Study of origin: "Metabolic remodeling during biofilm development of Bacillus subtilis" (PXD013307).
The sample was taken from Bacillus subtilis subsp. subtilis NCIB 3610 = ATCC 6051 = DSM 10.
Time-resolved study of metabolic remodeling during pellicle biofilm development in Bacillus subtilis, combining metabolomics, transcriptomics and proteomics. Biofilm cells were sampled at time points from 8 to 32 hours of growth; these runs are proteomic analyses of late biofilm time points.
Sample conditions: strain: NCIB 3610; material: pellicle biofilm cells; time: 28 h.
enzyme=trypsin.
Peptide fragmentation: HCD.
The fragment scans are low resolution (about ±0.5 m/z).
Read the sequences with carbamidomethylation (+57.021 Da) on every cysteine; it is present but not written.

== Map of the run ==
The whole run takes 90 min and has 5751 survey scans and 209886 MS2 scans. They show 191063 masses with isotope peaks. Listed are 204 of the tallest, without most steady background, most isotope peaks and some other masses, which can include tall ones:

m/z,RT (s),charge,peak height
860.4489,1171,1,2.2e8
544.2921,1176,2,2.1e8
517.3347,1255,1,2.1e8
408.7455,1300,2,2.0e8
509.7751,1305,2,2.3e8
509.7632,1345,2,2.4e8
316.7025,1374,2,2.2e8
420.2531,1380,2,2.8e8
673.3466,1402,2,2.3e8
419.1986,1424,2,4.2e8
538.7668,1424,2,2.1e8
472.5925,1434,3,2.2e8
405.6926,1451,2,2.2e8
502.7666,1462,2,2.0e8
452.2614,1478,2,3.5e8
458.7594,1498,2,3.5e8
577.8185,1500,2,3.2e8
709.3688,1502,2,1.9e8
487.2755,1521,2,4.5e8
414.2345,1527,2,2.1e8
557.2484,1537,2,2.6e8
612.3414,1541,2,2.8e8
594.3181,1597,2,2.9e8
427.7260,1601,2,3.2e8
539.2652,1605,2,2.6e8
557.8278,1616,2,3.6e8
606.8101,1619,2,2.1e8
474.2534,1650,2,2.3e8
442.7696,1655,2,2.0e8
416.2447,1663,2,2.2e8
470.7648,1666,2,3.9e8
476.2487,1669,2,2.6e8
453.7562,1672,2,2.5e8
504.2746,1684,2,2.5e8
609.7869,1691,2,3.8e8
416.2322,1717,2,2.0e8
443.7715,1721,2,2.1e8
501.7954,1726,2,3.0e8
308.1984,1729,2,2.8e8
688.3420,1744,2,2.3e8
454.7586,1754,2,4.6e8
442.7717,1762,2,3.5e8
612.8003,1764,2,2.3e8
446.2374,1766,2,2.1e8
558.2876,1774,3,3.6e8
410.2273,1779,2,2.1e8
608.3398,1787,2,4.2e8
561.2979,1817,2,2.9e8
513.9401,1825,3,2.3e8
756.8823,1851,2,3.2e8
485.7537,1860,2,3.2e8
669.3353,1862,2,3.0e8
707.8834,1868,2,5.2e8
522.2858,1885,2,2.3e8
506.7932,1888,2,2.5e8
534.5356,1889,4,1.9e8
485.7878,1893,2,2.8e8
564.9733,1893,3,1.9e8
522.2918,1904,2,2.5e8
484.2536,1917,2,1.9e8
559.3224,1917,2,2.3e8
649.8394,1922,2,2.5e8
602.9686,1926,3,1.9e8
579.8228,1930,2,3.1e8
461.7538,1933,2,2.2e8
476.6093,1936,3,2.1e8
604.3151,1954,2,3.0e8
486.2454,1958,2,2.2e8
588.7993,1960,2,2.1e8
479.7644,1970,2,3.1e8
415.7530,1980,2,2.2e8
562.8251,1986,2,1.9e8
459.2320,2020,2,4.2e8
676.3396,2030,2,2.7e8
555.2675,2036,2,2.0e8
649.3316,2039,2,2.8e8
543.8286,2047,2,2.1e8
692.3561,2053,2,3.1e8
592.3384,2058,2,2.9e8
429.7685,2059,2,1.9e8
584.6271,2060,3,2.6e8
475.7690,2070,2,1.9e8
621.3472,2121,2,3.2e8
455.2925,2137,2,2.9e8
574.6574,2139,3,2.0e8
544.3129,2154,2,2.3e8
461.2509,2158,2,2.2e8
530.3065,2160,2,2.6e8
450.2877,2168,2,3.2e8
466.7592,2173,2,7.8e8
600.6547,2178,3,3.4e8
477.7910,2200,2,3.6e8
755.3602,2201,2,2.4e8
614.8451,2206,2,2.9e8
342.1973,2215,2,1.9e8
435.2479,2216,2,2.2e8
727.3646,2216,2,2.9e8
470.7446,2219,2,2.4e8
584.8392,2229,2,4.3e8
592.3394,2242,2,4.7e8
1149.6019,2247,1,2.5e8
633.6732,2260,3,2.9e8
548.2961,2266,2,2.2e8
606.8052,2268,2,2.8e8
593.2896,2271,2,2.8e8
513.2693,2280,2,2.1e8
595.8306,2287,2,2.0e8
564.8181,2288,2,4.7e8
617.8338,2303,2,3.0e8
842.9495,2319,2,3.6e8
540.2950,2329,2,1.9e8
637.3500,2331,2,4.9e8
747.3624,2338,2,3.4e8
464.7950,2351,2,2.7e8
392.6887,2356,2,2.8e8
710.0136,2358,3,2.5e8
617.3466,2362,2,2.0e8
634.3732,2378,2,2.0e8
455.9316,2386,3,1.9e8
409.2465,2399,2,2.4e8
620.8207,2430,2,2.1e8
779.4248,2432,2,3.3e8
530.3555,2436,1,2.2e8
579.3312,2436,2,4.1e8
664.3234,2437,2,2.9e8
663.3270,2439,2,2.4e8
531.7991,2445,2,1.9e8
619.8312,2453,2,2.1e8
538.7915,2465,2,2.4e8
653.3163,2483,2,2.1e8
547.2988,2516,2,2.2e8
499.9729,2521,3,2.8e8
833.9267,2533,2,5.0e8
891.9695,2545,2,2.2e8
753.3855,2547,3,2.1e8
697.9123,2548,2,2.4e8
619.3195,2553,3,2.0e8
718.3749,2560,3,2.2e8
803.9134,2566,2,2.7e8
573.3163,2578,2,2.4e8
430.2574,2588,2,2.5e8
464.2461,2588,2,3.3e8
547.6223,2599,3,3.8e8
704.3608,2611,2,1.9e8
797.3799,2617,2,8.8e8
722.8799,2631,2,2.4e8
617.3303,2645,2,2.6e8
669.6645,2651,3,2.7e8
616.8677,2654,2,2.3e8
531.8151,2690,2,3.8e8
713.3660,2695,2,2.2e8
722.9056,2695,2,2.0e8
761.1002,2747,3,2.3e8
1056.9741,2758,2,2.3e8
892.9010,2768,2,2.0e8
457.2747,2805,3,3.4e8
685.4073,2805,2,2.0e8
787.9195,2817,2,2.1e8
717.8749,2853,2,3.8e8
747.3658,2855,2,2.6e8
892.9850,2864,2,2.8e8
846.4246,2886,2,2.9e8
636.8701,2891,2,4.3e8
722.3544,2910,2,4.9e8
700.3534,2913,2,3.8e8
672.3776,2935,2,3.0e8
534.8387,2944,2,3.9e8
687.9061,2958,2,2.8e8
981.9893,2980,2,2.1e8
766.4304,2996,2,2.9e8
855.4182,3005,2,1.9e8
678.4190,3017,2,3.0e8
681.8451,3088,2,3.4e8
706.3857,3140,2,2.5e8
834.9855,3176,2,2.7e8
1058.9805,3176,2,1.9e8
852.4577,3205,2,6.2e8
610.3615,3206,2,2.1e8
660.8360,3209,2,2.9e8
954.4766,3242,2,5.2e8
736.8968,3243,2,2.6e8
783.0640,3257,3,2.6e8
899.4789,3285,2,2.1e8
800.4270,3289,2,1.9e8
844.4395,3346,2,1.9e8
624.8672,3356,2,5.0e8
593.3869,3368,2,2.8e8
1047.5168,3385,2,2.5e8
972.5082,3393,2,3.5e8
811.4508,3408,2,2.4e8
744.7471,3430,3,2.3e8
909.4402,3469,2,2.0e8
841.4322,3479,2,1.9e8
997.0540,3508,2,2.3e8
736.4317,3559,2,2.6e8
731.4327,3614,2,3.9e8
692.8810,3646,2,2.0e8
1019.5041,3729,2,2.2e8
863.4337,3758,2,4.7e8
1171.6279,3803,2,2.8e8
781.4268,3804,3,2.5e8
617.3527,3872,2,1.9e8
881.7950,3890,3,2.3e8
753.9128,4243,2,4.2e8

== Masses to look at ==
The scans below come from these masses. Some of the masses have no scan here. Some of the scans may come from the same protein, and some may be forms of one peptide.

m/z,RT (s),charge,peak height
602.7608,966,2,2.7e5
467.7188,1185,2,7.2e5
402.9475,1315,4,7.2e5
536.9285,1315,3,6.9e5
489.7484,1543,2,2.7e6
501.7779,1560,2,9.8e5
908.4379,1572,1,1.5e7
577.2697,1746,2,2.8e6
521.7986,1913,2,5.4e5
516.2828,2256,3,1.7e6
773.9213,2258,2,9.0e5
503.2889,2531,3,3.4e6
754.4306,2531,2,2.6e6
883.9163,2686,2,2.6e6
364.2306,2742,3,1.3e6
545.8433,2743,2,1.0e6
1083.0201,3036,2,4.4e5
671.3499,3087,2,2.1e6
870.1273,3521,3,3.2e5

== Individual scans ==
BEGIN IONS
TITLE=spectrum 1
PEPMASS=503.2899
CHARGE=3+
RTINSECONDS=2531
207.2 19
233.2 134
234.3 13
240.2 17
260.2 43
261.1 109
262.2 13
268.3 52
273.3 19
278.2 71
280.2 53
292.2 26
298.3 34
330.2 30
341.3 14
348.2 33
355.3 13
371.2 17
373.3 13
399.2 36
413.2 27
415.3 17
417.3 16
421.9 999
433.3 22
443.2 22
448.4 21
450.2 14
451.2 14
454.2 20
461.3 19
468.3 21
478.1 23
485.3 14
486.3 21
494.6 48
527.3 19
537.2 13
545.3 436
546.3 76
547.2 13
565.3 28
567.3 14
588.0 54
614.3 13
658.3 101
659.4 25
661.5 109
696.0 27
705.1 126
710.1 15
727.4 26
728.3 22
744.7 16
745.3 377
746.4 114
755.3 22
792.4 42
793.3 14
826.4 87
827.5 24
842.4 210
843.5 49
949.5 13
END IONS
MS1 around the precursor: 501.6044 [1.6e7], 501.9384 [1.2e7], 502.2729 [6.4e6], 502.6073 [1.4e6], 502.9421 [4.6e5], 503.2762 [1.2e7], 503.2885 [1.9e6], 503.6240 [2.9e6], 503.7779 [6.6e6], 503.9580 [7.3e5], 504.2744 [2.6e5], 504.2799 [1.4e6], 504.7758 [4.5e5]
Suggested sequence: VSFGYKPDQLILK, strong, 90%
From: Multidrug resistance ABC transporter ATP-binding/permease protein BmrA (bmrA, O06967)
Fragment ions:
| m/z | ion |
|---|---|
| 260.2 | y2 |
| 478.1 | y8^2+ |
| 486.3 | y4 |
| 588.0 | y10^2+ |
| 661.5 | y11^2+ |
| 705.1 | y12^2+ |
| 826.4 | y7 |
| 827.5 | y7 iso1 |

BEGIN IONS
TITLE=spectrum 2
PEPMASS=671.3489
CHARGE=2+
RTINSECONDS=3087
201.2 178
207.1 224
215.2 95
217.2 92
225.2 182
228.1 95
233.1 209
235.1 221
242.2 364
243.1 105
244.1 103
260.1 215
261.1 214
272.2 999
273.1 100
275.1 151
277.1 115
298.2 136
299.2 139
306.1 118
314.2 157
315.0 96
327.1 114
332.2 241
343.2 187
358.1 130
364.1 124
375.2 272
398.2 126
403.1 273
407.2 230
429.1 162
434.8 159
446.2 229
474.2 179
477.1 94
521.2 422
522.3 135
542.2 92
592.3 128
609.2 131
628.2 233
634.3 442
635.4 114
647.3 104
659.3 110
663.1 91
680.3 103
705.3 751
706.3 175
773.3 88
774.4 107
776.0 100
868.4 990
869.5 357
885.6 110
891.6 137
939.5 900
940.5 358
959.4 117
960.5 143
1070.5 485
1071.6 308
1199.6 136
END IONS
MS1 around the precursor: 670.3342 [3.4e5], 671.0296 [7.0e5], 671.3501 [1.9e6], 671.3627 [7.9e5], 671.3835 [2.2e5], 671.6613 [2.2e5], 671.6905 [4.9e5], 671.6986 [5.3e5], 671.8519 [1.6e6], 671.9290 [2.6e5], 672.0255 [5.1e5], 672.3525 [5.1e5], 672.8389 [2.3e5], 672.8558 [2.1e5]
Suggested sequence: AAEMAYALNFIK, very strong, 99%
From: Multidrug resistance ABC transporter ATP-binding/permease protein BmrA (bmrA, O06967)
Fragment ions:
| m/z | ion |
|---|---|
| 242.2 | y2-18 |
| 260.1 | y2 |
| 272.2 | b3 |
| 375.2 | a4 |
| 403.1 | b4 |
| 407.2 | y3 |
| 434.8 | y7^2+ |
| 446.2 | a5 |
| 474.2 | b5 |
| 521.2 | y4 |
| 522.3 | y4 iso1 |
| 609.2 | a6 |
| 634.3 | y5 |
| 635.4 | y5 iso1 |
| 680.3 | a7 |
| 705.3 | y6 |
| 706.3 | y6 iso1 |
| 868.4 | y7 |
| 869.5 | y7 iso1 |
| 939.5 | y8 |
| 940.5 | y8 iso1 |
| 1070.5 | y9 |
| 1071.6 | y9 iso1 |
| 1199.6 | y10 |

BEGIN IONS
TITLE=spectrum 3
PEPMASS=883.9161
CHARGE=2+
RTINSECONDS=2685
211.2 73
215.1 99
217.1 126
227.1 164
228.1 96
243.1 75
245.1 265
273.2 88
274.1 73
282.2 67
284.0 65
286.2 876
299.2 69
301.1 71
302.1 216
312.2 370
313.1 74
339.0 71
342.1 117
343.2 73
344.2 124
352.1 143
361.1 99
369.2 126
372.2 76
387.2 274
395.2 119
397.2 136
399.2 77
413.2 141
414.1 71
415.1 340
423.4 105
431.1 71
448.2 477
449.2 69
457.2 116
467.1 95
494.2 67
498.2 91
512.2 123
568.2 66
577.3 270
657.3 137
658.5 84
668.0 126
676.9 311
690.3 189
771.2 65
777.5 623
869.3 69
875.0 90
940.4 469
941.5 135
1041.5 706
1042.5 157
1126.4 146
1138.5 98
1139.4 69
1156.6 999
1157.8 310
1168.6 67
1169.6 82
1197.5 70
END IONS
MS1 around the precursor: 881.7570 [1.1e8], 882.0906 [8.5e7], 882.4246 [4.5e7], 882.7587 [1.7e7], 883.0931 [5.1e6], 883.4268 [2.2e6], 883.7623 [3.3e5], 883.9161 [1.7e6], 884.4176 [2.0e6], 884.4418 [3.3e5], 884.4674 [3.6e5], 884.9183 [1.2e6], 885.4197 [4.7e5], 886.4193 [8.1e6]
Suggested sequence: LGDEPVDTYSLESWR, very strong, 99%
From: Multidrug resistance ABC transporter ATP-binding/permease protein BmrA (bmrA, O06967)
Fragment ions:
| m/z | ion |
|---|---|
| 286.2 | b3 |
| 344.2 | y2-17 |
| 361.1 | y2 |
| 387.2 | a4 |
| 397.2 | b4-18 |
| 415.1 | b4 |
| 431.1 | y3-17 |
| 448.2 | y3 |
| 449.2 | y3 iso1 |
| 494.2 | b5-18 |
| 512.2 | b5 |
| 577.3 | y4 |
| 668.0 | y11-18^2+ |
| 676.9 | y11^2+ |
| 690.3 | y5 |
| 777.5 | y6 |
| 875.0 | parent-18^2+ |
| 940.4 | y7 |
| 941.5 | y7 iso1 |
| 1041.5 | y8 |
| 1042.5 | y8 iso1 |
| 1138.5 | y9-18 |
| 1156.6 | y9 |

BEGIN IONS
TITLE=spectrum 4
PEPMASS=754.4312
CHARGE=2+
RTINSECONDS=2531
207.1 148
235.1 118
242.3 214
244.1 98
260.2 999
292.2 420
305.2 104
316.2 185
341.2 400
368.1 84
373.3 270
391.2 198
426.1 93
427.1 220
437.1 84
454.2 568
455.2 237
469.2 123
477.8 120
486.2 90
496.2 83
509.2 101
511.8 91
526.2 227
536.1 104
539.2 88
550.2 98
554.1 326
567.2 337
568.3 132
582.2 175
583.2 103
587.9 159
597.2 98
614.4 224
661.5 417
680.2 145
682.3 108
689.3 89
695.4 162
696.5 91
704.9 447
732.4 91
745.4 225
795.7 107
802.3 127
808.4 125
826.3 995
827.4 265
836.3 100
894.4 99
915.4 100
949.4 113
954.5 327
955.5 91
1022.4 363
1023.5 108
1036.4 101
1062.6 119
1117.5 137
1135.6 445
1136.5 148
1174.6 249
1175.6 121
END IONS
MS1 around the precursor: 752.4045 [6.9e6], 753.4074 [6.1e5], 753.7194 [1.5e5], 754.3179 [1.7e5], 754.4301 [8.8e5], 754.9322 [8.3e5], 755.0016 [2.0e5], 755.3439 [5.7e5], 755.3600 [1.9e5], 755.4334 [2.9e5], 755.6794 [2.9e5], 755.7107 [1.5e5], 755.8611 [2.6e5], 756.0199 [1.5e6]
The same neutral mass as scan 1, in a different charge state and at about the same time. The peaks in common include scan 1's y2, y4, y7, y8^2+, y10^2+, y11^2+ and y12^2+.
Suggested sequence: VSFGYKPDQLILK, very strong, 99%
From: Multidrug resistance ABC transporter ATP-binding/permease protein BmrA (bmrA, O06967)
Fragment ions:
| m/z | ion |
|---|---|
| 260.2 | y2 |
| 373.3 | y3 |
| 391.2 | b4 |
| 477.8 | y8^2+ |
| 486.2 | y4 |
| 526.2 | a5 |
| 536.1 | b5-18 |
| 554.1 | b5 |
| 587.9 | y10^2+ |
| 614.4 | y5 |
| 661.5 | y11^2+ |
| 682.3 | b6 |
| 704.9 | y12^2+ |
| 745.4 | parent-18^2+ |
| 808.4 | y7-18 |
| 826.3 | y7 |
| 827.4 | y7 iso1 |
| 894.4 | b8 |
| 954.5 | y8 |
| 955.5 | y8 iso1 |
| 1022.4 | b9 |
| 1023.5 | b9 iso1 |
| 1117.5 | y9 or b10-18 |
| 1135.6 | b10 |
| 1136.5 | b10 iso1 |
| 1174.6 | y10 |
| 1175.6 | y10 iso1 |

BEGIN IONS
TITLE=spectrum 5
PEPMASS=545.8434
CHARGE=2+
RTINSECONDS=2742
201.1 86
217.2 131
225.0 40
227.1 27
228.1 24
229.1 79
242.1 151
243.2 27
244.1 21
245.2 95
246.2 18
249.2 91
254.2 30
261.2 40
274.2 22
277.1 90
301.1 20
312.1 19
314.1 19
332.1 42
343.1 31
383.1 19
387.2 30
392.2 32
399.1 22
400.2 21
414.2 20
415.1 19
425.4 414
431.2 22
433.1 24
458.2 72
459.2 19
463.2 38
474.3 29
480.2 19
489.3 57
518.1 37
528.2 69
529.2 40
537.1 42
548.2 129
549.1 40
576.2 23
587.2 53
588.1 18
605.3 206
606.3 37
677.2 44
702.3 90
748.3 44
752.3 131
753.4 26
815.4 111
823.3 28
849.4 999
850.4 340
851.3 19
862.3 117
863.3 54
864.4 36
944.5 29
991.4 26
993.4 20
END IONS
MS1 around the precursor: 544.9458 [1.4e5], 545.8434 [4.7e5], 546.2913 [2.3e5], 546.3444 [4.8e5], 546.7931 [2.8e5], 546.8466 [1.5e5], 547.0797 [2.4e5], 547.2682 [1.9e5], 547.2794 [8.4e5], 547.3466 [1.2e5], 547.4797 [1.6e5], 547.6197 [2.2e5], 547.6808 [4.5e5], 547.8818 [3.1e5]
Suggested sequence: LKPFFALVR, very strong, 99%
From: Multidrug resistance ABC transporter ATP-binding/permease protein BmrA (bmrA, O06967)
Fragment ions:
| m/z | ion |
|---|---|
| 225.0 | b2-17 |
| 242.1 | b2 |
| 274.2 | y2 |
| 387.2 | y3 |
| 425.4 | y7^2+ |
| 489.3 | y8^2+ |
| 605.3 | y5 |
| 606.3 | y5 iso1 |
| 752.3 | y6 |
| 753.4 | y6 iso1 |
| 849.4 | y7 |
| 850.4 | y7 iso1 |

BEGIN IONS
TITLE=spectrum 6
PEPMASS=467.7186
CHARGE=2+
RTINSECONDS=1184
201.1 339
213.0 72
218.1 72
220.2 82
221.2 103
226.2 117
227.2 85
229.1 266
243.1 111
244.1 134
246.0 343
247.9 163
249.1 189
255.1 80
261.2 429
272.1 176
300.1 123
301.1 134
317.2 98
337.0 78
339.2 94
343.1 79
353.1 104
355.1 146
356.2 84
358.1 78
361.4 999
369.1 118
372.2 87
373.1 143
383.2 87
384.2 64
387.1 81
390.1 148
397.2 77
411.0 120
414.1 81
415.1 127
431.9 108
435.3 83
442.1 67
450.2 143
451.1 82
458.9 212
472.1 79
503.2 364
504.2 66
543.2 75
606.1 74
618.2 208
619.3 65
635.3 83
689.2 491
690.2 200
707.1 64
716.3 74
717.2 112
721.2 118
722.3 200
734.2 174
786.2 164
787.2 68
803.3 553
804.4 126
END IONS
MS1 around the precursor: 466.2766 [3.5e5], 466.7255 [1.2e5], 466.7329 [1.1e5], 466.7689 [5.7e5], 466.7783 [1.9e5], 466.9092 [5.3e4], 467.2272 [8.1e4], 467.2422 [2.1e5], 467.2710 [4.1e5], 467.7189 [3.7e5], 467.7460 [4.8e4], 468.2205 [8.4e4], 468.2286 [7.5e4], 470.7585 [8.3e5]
Suggested sequence: MNADLENK, very strong, 99%
From: Multidrug resistance ABC transporter ATP-binding/permease protein BmrA (bmrA, O06967)
Fragment ions:
| m/z | ion |
|---|---|
| 218.1 | a2 |
| 229.1 | b2-17 |
| 243.1 | y2-18 |
| 244.1 | y2-17 |
| 246.0 | b2 |
| 261.2 | y2 |
| 300.1 | b3-17 |
| 373.1 | y3-17 |
| 390.1 | y3 |
| 414.1 | b4-18 |
| 415.1 | b4-17 |
| 458.9 | parent-18^2+ |
| 503.2 | y4 |
| 504.2 | y4 iso1 |
| 618.2 | y5 |
| 619.3 | y5 iso1 |
| 689.2 | y6 |
| 690.2 | y6 iso1 |
| 803.3 | y7 |
| 804.4 | y7 iso1 |

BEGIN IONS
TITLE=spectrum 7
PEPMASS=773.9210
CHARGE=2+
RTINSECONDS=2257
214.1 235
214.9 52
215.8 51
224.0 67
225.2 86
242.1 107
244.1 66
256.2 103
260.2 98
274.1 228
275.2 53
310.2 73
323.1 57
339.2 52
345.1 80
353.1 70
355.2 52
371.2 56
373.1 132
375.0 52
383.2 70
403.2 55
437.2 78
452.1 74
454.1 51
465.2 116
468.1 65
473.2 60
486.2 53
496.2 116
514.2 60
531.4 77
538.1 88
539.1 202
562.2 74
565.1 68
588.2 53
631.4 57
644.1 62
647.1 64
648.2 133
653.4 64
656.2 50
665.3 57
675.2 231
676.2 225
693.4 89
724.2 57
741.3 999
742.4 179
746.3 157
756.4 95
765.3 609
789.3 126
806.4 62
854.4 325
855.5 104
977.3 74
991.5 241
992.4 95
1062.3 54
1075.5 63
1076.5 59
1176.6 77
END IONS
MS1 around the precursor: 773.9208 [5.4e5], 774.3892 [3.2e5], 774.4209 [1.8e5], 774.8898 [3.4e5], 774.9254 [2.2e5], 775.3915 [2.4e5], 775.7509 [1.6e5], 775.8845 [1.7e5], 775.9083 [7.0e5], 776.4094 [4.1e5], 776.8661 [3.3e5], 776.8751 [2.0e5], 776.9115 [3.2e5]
Suggested sequence: QIENAHLPIQLDR, very strong, 99%
From: Multidrug resistance ABC transporter ATP-binding/permease protein BmrA (bmrA, O06967)
Fragment ions:
| m/z | ion |
|---|---|
| 214.1 | a2 |
| 224.0 | b2-18 |
| 225.2 | b2-17 |
| 242.1 | b2 |
| 353.1 | b3-18 |
| 403.2 | y3 |
| 468.1 | b4-17 |
| 496.2 | y8^2+ |
| 514.2 | y4-17 |
| 531.4 | y4 |
| 538.1 | b5-18 |
| 539.1 | b5-17 |
| 653.4 | y11^2+ |
| 665.3 | a6 |
| 675.2 | b6-18 |
| 693.4 | b6 |
| 741.3 | y6 |
| 742.4 | y6 iso1 |
| 765.3 | parent-18^2+ |
| 789.3 | b7-17 |
| 806.4 | b7 |
| 854.4 | y7 |
| 855.5 | y7 iso1 |
| 991.5 | y8 |
| 992.4 | y8 iso1 |
| 1176.6 | y10 |

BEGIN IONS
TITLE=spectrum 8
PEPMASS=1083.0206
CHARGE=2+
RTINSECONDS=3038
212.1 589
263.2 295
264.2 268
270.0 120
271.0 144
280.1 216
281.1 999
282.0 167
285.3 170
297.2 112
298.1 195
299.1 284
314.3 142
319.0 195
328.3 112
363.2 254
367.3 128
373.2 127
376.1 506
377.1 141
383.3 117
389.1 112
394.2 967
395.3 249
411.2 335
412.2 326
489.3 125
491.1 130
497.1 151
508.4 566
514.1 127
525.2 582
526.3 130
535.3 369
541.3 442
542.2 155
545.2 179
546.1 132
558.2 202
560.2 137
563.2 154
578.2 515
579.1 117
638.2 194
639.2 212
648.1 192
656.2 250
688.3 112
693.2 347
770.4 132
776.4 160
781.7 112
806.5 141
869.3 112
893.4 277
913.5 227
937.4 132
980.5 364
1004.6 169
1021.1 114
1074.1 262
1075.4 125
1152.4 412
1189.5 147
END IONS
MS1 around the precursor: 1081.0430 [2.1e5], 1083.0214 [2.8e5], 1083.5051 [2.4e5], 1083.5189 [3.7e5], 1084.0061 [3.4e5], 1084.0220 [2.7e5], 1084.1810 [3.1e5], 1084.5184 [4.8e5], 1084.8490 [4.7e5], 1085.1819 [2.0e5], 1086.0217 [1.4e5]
Suggested sequence: NPSILMLDEATSSLDSQSEK, very strong, 99%
From: Multidrug resistance ABC transporter ATP-binding/permease protein BmrA (bmrA, O06967)
Fragment ions:
| m/z | ion |
|---|---|
| 212.1 | b2 |
| 271.0 | a3 |
| 281.1 | b3-18 |
| 299.1 | b3 |
| 363.2 | y3 |
| 394.2 | b4-18 |
| 491.1 | y4 |
| 525.2 | b5 |
| 526.3 | b5 iso1 |
| 541.3 | y10^2+ |
| 560.2 | y5-18 |
| 578.2 | y5 |
| 579.1 | y5 iso1 |
| 638.2 | b6-18 |
| 639.2 | b6-17 |
| 656.2 | b6 |
| 693.2 | y6 |
| 806.5 | y7 |
| 893.4 | y8 |
| 980.5 | y9 |
| 1074.1 | parent-18^2+ |
| 1152.4 | y11 |

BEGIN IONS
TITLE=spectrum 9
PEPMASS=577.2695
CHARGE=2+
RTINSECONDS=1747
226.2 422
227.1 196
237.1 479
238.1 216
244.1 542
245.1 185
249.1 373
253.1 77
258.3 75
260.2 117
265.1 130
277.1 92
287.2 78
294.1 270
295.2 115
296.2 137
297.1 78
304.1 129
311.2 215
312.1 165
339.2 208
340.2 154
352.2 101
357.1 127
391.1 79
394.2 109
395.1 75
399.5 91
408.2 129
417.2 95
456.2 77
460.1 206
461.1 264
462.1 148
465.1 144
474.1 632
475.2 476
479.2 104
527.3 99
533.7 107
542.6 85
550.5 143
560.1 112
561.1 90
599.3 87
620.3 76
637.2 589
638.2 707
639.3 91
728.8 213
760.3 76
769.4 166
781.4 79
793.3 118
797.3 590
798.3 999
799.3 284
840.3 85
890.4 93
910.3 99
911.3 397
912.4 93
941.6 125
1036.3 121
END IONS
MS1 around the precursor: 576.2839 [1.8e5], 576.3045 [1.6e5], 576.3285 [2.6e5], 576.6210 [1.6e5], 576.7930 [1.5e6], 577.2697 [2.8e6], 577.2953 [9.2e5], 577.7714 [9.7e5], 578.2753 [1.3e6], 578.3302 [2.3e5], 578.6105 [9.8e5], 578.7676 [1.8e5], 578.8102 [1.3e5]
Suggested sequence: ENICYGLER, very strong, 99%
From: Multidrug resistance ABC transporter ATP-binding/permease protein BmrA (bmrA, O06967)
Fragment ions:
| m/z | ion |
|---|---|
| 244.1 | b2 |
| 287.2 | y2-17 |
| 304.1 | y2 |
| 339.2 | b3-18 |
| 357.1 | b3 |
| 417.2 | y3 |
| 456.2 | y4-18 |
| 474.1 | y4 |
| 620.3 | y5-17 |
| 637.2 | y5 |
| 797.3 | y6 |
| 910.3 | y7 |

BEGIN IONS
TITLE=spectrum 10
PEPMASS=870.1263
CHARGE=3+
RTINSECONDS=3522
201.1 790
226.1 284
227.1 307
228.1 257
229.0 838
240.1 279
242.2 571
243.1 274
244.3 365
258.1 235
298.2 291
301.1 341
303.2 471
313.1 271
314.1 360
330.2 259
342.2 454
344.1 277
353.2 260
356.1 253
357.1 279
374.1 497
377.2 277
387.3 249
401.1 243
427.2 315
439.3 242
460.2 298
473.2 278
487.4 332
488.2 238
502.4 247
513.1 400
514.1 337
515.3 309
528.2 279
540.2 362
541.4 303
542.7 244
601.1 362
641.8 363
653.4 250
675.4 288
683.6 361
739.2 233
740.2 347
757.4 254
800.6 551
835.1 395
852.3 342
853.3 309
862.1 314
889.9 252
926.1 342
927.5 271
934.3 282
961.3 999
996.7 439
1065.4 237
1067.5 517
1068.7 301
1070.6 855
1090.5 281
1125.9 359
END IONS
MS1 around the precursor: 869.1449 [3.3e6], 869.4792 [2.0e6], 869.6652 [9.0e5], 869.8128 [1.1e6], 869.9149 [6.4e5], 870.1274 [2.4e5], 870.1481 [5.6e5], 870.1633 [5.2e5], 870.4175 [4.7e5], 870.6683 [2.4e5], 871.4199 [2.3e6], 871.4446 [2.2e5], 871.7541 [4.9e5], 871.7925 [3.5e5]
Suggested sequence: DLLQFAAAAETGSEHPLGEAIIAGVK, strong, 90%
From: Copper-exporting P-type ATPase (copA, O32220)
Fragment ions:
| m/z | ion |
|---|---|
| 201.1 | a2 |
| 229.0 | b2 |
| 244.3 | y5^2+ |
| 303.2 | y3 |
| 314.1 | a3 |
| 342.2 | b3 |
| 356.1 | y4-18 |
| 374.1 | y4 |
| 487.4 | y5 |
| 653.4 | y7-18 |
| 739.2 | y15^2+ |
| 800.6 | y8 |
| 889.9 | y18^2+ |
| 961.3 | y20^2+ |
| 996.7 | y21^2+ |
| 1067.5 | y11 |
| 1068.7 | y11 iso1 |

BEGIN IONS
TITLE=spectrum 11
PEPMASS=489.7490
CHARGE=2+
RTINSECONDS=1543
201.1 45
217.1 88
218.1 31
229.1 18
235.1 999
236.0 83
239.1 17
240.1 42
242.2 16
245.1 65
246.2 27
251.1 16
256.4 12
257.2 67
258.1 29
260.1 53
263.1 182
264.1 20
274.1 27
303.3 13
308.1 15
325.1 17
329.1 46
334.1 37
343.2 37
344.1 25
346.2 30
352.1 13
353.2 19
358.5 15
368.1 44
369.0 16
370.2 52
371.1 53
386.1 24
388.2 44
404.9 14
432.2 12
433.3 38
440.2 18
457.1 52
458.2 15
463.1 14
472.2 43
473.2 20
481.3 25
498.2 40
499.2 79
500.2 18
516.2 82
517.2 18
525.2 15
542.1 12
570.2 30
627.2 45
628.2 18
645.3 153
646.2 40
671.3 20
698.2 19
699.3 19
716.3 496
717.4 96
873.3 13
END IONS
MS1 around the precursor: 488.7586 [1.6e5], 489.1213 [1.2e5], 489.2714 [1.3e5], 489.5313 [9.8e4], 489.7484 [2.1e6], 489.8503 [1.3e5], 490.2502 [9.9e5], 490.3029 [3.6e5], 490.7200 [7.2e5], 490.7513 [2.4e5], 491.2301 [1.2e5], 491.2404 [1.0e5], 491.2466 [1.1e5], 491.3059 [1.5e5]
Suggested sequence: DFAEQQLK, very strong, 99%
From: Multidrug resistance ABC transporter ATP-binding/permease protein BmrA (bmrA, O06967)
Fragment ions:
| m/z | ion |
|---|---|
| 235.1 | a2 |
| 245.1 | b2-18 |
| 260.1 | y2 |
| 263.1 | b2 |
| 334.1 | b3 |
| 370.2 | y3-18 |
| 371.1 | y3-17 |
| 388.2 | y3 |
| 498.2 | y4-18 |
| 499.2 | y4-17 |
| 500.2 | y4-17 iso1 |
| 516.2 | y4 |
| 517.2 | y4 iso1 |
| 627.2 | y5-18 |
| 645.3 | y5 |
| 646.2 | y5 iso1 |
| 716.3 | y6 |
| 717.4 | y6 iso1 |

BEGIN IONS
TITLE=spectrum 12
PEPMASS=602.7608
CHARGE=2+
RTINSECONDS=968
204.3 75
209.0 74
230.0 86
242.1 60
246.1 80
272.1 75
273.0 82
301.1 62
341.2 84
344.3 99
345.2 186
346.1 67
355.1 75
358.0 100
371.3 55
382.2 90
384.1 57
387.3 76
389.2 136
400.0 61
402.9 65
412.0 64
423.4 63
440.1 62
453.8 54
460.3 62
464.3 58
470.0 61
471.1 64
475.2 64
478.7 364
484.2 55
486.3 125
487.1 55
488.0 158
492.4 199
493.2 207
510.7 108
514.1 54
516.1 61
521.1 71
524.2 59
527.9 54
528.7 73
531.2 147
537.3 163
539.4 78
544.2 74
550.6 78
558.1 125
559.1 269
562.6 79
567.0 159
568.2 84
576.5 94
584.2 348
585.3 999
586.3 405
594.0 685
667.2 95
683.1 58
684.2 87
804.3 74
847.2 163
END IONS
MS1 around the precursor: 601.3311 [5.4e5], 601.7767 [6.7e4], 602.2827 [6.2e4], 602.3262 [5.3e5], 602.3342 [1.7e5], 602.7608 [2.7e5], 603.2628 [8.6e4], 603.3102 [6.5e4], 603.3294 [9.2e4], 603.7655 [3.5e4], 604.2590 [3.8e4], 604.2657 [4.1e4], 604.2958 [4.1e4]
Suggested sequence: unknown

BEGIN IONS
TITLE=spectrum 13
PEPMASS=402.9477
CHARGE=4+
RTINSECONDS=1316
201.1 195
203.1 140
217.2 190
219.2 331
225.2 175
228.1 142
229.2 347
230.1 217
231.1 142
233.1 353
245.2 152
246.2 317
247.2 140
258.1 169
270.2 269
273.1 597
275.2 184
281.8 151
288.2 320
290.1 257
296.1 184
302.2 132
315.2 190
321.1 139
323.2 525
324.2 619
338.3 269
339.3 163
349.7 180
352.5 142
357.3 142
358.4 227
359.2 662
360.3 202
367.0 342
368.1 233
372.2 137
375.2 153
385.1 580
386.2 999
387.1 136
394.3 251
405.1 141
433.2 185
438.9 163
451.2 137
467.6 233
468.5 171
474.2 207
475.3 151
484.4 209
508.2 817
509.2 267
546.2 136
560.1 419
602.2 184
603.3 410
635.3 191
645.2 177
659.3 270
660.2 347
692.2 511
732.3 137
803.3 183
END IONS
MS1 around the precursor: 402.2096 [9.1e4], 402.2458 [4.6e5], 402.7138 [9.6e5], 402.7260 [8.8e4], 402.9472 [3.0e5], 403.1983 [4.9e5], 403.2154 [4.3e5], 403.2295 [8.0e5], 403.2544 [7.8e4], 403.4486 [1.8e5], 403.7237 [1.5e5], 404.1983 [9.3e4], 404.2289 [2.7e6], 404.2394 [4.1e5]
Suggested sequence: GTHHELMASHGLYR, very strong, 99%
From: Multidrug resistance ABC transporter ATP-binding/permease protein BmrA (bmrA, O06967)
Fragment ions:
| m/z | ion |
|---|---|
| 281.8 | b5^2+ |
| 296.1 | b3 |
| 323.2 | y5^2+ |
| 338.3 | y2 |
| 367.0 | y6^2+ |
| 451.2 | y3 |
| 508.2 | y4 |
| 509.2 | y4 iso1 |
| 645.2 | y5 |
| 732.3 | y6 |

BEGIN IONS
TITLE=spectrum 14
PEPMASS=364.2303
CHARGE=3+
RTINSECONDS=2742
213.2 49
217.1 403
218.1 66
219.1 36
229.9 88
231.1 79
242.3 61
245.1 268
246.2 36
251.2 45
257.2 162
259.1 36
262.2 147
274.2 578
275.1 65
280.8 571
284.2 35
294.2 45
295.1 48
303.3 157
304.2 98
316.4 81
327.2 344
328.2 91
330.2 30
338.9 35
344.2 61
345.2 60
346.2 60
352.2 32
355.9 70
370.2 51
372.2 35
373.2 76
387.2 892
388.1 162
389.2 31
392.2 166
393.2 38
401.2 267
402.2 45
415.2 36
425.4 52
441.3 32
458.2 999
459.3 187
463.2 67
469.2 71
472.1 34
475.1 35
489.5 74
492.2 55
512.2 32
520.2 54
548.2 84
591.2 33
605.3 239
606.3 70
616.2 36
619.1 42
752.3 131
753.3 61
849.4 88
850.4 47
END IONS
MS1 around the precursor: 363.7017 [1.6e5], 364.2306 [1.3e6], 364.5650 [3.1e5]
Same neutral mass as scan 5, at another charge and at about the same time. Shared peaks include that scan's y2, y3, y5, y6 and y7.
Suggested sequence: LKPFFALVR, very strong, 99%
From: Multidrug resistance ABC transporter ATP-binding/permease protein BmrA (bmrA, O06967)
Fragment ions:
| m/z | ion |
|---|---|
| 229.9 | y4^2+ |
| 257.2 | y2-17 |
| 274.2 | y2 |
| 303.3 | y5^2+ |
| 387.2 | y3 |
| 388.1 | y3 iso1 |
| 458.2 | y4 |
| 459.3 | y4 iso1 |
| 605.3 | y5 |
| 606.3 | y5 iso1 |
| 752.3 | y6 |
| 753.3 | y6 iso1 |
| 849.4 | y7 |
| 850.4 | y7 iso1 |

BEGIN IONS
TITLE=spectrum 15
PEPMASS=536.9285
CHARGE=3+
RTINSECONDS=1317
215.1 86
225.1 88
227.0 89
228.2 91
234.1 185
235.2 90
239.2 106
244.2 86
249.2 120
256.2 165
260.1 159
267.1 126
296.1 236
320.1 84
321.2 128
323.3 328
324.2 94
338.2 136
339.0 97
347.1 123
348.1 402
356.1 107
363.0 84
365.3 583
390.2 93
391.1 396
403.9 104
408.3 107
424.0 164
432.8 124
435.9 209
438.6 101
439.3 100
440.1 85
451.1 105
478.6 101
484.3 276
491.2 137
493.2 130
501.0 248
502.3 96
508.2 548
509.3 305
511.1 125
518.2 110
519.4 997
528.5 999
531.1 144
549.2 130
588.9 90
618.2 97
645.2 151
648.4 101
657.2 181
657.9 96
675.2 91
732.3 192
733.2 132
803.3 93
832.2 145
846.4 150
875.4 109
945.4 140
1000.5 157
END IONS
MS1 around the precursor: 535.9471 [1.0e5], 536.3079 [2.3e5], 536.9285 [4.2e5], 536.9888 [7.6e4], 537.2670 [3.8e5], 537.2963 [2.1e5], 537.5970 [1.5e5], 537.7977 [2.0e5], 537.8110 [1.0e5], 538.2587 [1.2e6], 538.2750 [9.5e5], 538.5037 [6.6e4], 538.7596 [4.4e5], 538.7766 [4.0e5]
The same neutral mass as scan 13, at another charge and at about the same time. The peaks in common include scan 13's b3, y2, y3, y4, y5, y5^2+ and y6.
Suggested sequence: GTHHELMASHGLYR, very strong, 99%
From: Multidrug resistance ABC transporter ATP-binding/permease protein BmrA (bmrA, O06967)
Fragment ions:
| m/z | ion |
|---|---|
| 296.1 | b3 |
| 320.1 | y2-18 |
| 323.3 | y5^2+ |
| 338.2 | y2 |
| 403.9 | b7^2+ |
| 439.3 | b8^2+ |
| 451.1 | y3 |
| 491.2 | y4-17 |
| 508.2 | y4 |
| 531.1 | parent-18^3+ |
| 588.9 | y10^2+ |
| 645.2 | y5 |
| 657.2 | y11^2+ or b6-18 |
| 675.2 | b6 |
| 732.3 | y6 |
| 803.3 | y7 |

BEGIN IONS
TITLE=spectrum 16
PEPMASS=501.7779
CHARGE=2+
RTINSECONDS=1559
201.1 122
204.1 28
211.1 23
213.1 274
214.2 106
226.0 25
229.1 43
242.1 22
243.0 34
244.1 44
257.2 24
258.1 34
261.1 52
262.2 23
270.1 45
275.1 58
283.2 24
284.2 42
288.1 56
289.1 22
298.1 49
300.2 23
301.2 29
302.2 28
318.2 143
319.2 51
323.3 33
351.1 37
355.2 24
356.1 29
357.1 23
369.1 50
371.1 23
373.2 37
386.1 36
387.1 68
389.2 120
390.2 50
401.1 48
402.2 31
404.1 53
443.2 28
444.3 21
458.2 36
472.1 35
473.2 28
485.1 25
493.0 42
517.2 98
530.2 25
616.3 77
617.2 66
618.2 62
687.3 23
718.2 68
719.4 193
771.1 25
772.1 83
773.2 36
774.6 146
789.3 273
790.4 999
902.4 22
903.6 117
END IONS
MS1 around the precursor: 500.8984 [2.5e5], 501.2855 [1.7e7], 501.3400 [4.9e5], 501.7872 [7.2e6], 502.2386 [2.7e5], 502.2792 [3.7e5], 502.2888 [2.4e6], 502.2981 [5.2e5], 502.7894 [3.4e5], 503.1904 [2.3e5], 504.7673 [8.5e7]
Suggested sequence: EVSAVIEAGK, very strong, 99%
From: Multidrug resistance ABC transporter ATP-binding/permease protein BmrA (bmrA, O06967)
Fragment ions:
| m/z | ion |
|---|---|
| 201.1 | a2 |
| 204.1 | y2 |
| 211.1 | b2-18 |
| 229.1 | b2 |
| 258.1 | y3-17 |
| 275.1 | y3 |
| 288.1 | a3 |
| 298.1 | b3-18 |
| 369.1 | b4-18 |
| 404.1 | y4 |
| 458.2 | a5 |
| 517.2 | y5 |
| 616.3 | y6 |
| 687.3 | y7 |

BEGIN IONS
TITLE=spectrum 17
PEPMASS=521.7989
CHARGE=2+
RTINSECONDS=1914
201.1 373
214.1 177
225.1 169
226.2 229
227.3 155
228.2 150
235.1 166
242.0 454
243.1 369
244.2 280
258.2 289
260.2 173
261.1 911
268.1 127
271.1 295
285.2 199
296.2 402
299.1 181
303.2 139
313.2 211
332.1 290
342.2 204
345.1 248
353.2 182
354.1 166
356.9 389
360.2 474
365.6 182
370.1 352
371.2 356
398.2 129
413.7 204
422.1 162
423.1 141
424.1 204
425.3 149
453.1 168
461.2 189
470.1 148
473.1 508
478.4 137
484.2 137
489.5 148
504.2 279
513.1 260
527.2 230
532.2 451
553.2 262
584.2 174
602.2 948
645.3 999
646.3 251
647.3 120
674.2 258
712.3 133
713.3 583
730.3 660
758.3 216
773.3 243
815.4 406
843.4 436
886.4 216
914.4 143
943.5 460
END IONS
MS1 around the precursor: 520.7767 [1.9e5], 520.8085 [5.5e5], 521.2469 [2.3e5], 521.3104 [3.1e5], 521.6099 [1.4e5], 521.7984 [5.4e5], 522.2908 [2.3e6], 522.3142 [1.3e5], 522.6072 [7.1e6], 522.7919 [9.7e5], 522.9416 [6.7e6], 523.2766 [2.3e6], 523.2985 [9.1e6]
Suggested sequence: VGAGILAEAGGK, very strong, 99%
From: Copper-exporting P-type ATPase (copA, O32220)
Fragment ions:
| m/z | ion |
|---|---|
| 261.1 | y3 |
| 285.2 | b4 |
| 332.1 | y4 |
| 370.1 | a5 |
| 398.2 | b5 |
| 461.2 | y5 |
| 532.2 | y6 |
| 645.3 | y7 |
| 646.3 | y7 iso1 |
| 758.3 | y8 |
| 815.4 | y9 |
| 886.4 | y10 |
| 943.5 | y11 |

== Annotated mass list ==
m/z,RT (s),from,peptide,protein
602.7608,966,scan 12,unknown,-
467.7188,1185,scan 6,MNADLENK,bmrA
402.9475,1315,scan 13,GTHHELMASHGLYR,bmrA
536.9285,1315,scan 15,GTHHELMASHGLYR,bmrA
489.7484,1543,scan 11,DFAEQQLK,bmrA
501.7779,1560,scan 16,EVSAVIEAGK,bmrA
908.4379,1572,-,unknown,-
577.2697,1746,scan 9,ENICYGLER,bmrA
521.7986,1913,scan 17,VGAGILAEAGGK,copA
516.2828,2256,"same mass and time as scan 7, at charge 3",QIENAHLPIQLDR,bmrA
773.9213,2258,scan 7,QIENAHLPIQLDR,bmrA
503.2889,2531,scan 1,VSFGYKPDQLILK,bmrA
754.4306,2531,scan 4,VSFGYKPDQLILK,bmrA
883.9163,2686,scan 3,LGDEPVDTYSLESWR,bmrA
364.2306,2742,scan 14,LKPFFALVR,bmrA
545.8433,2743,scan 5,LKPFFALVR,bmrA
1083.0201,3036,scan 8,NPSILMLDEATSSLDSQSEK,bmrA
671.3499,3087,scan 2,AAEMAYALNFIK,bmrA
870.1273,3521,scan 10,DLLQFAAAAETGSEHPLGEAIIAGVK,copA

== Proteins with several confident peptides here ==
- Scans 1, 2, 3, 4, 5, 6, 7, 8, 9, 11, 13, 14, 15 and 16: 11 peptides of Multidrug resistance ABC transporter ATP-binding/permease protein BmrA (bmrA, O06967). These scans cover residues 12-20, 333-368, 400-414, 433-441, 451-462, 496-515 and 558-587 of its 589 residues.
- Scans 10 and 17: 2 peptides of Copper-exporting P-type ATPase (copA, O32220). These scans cover residues 524-549 and 565-576 of its 802 residues.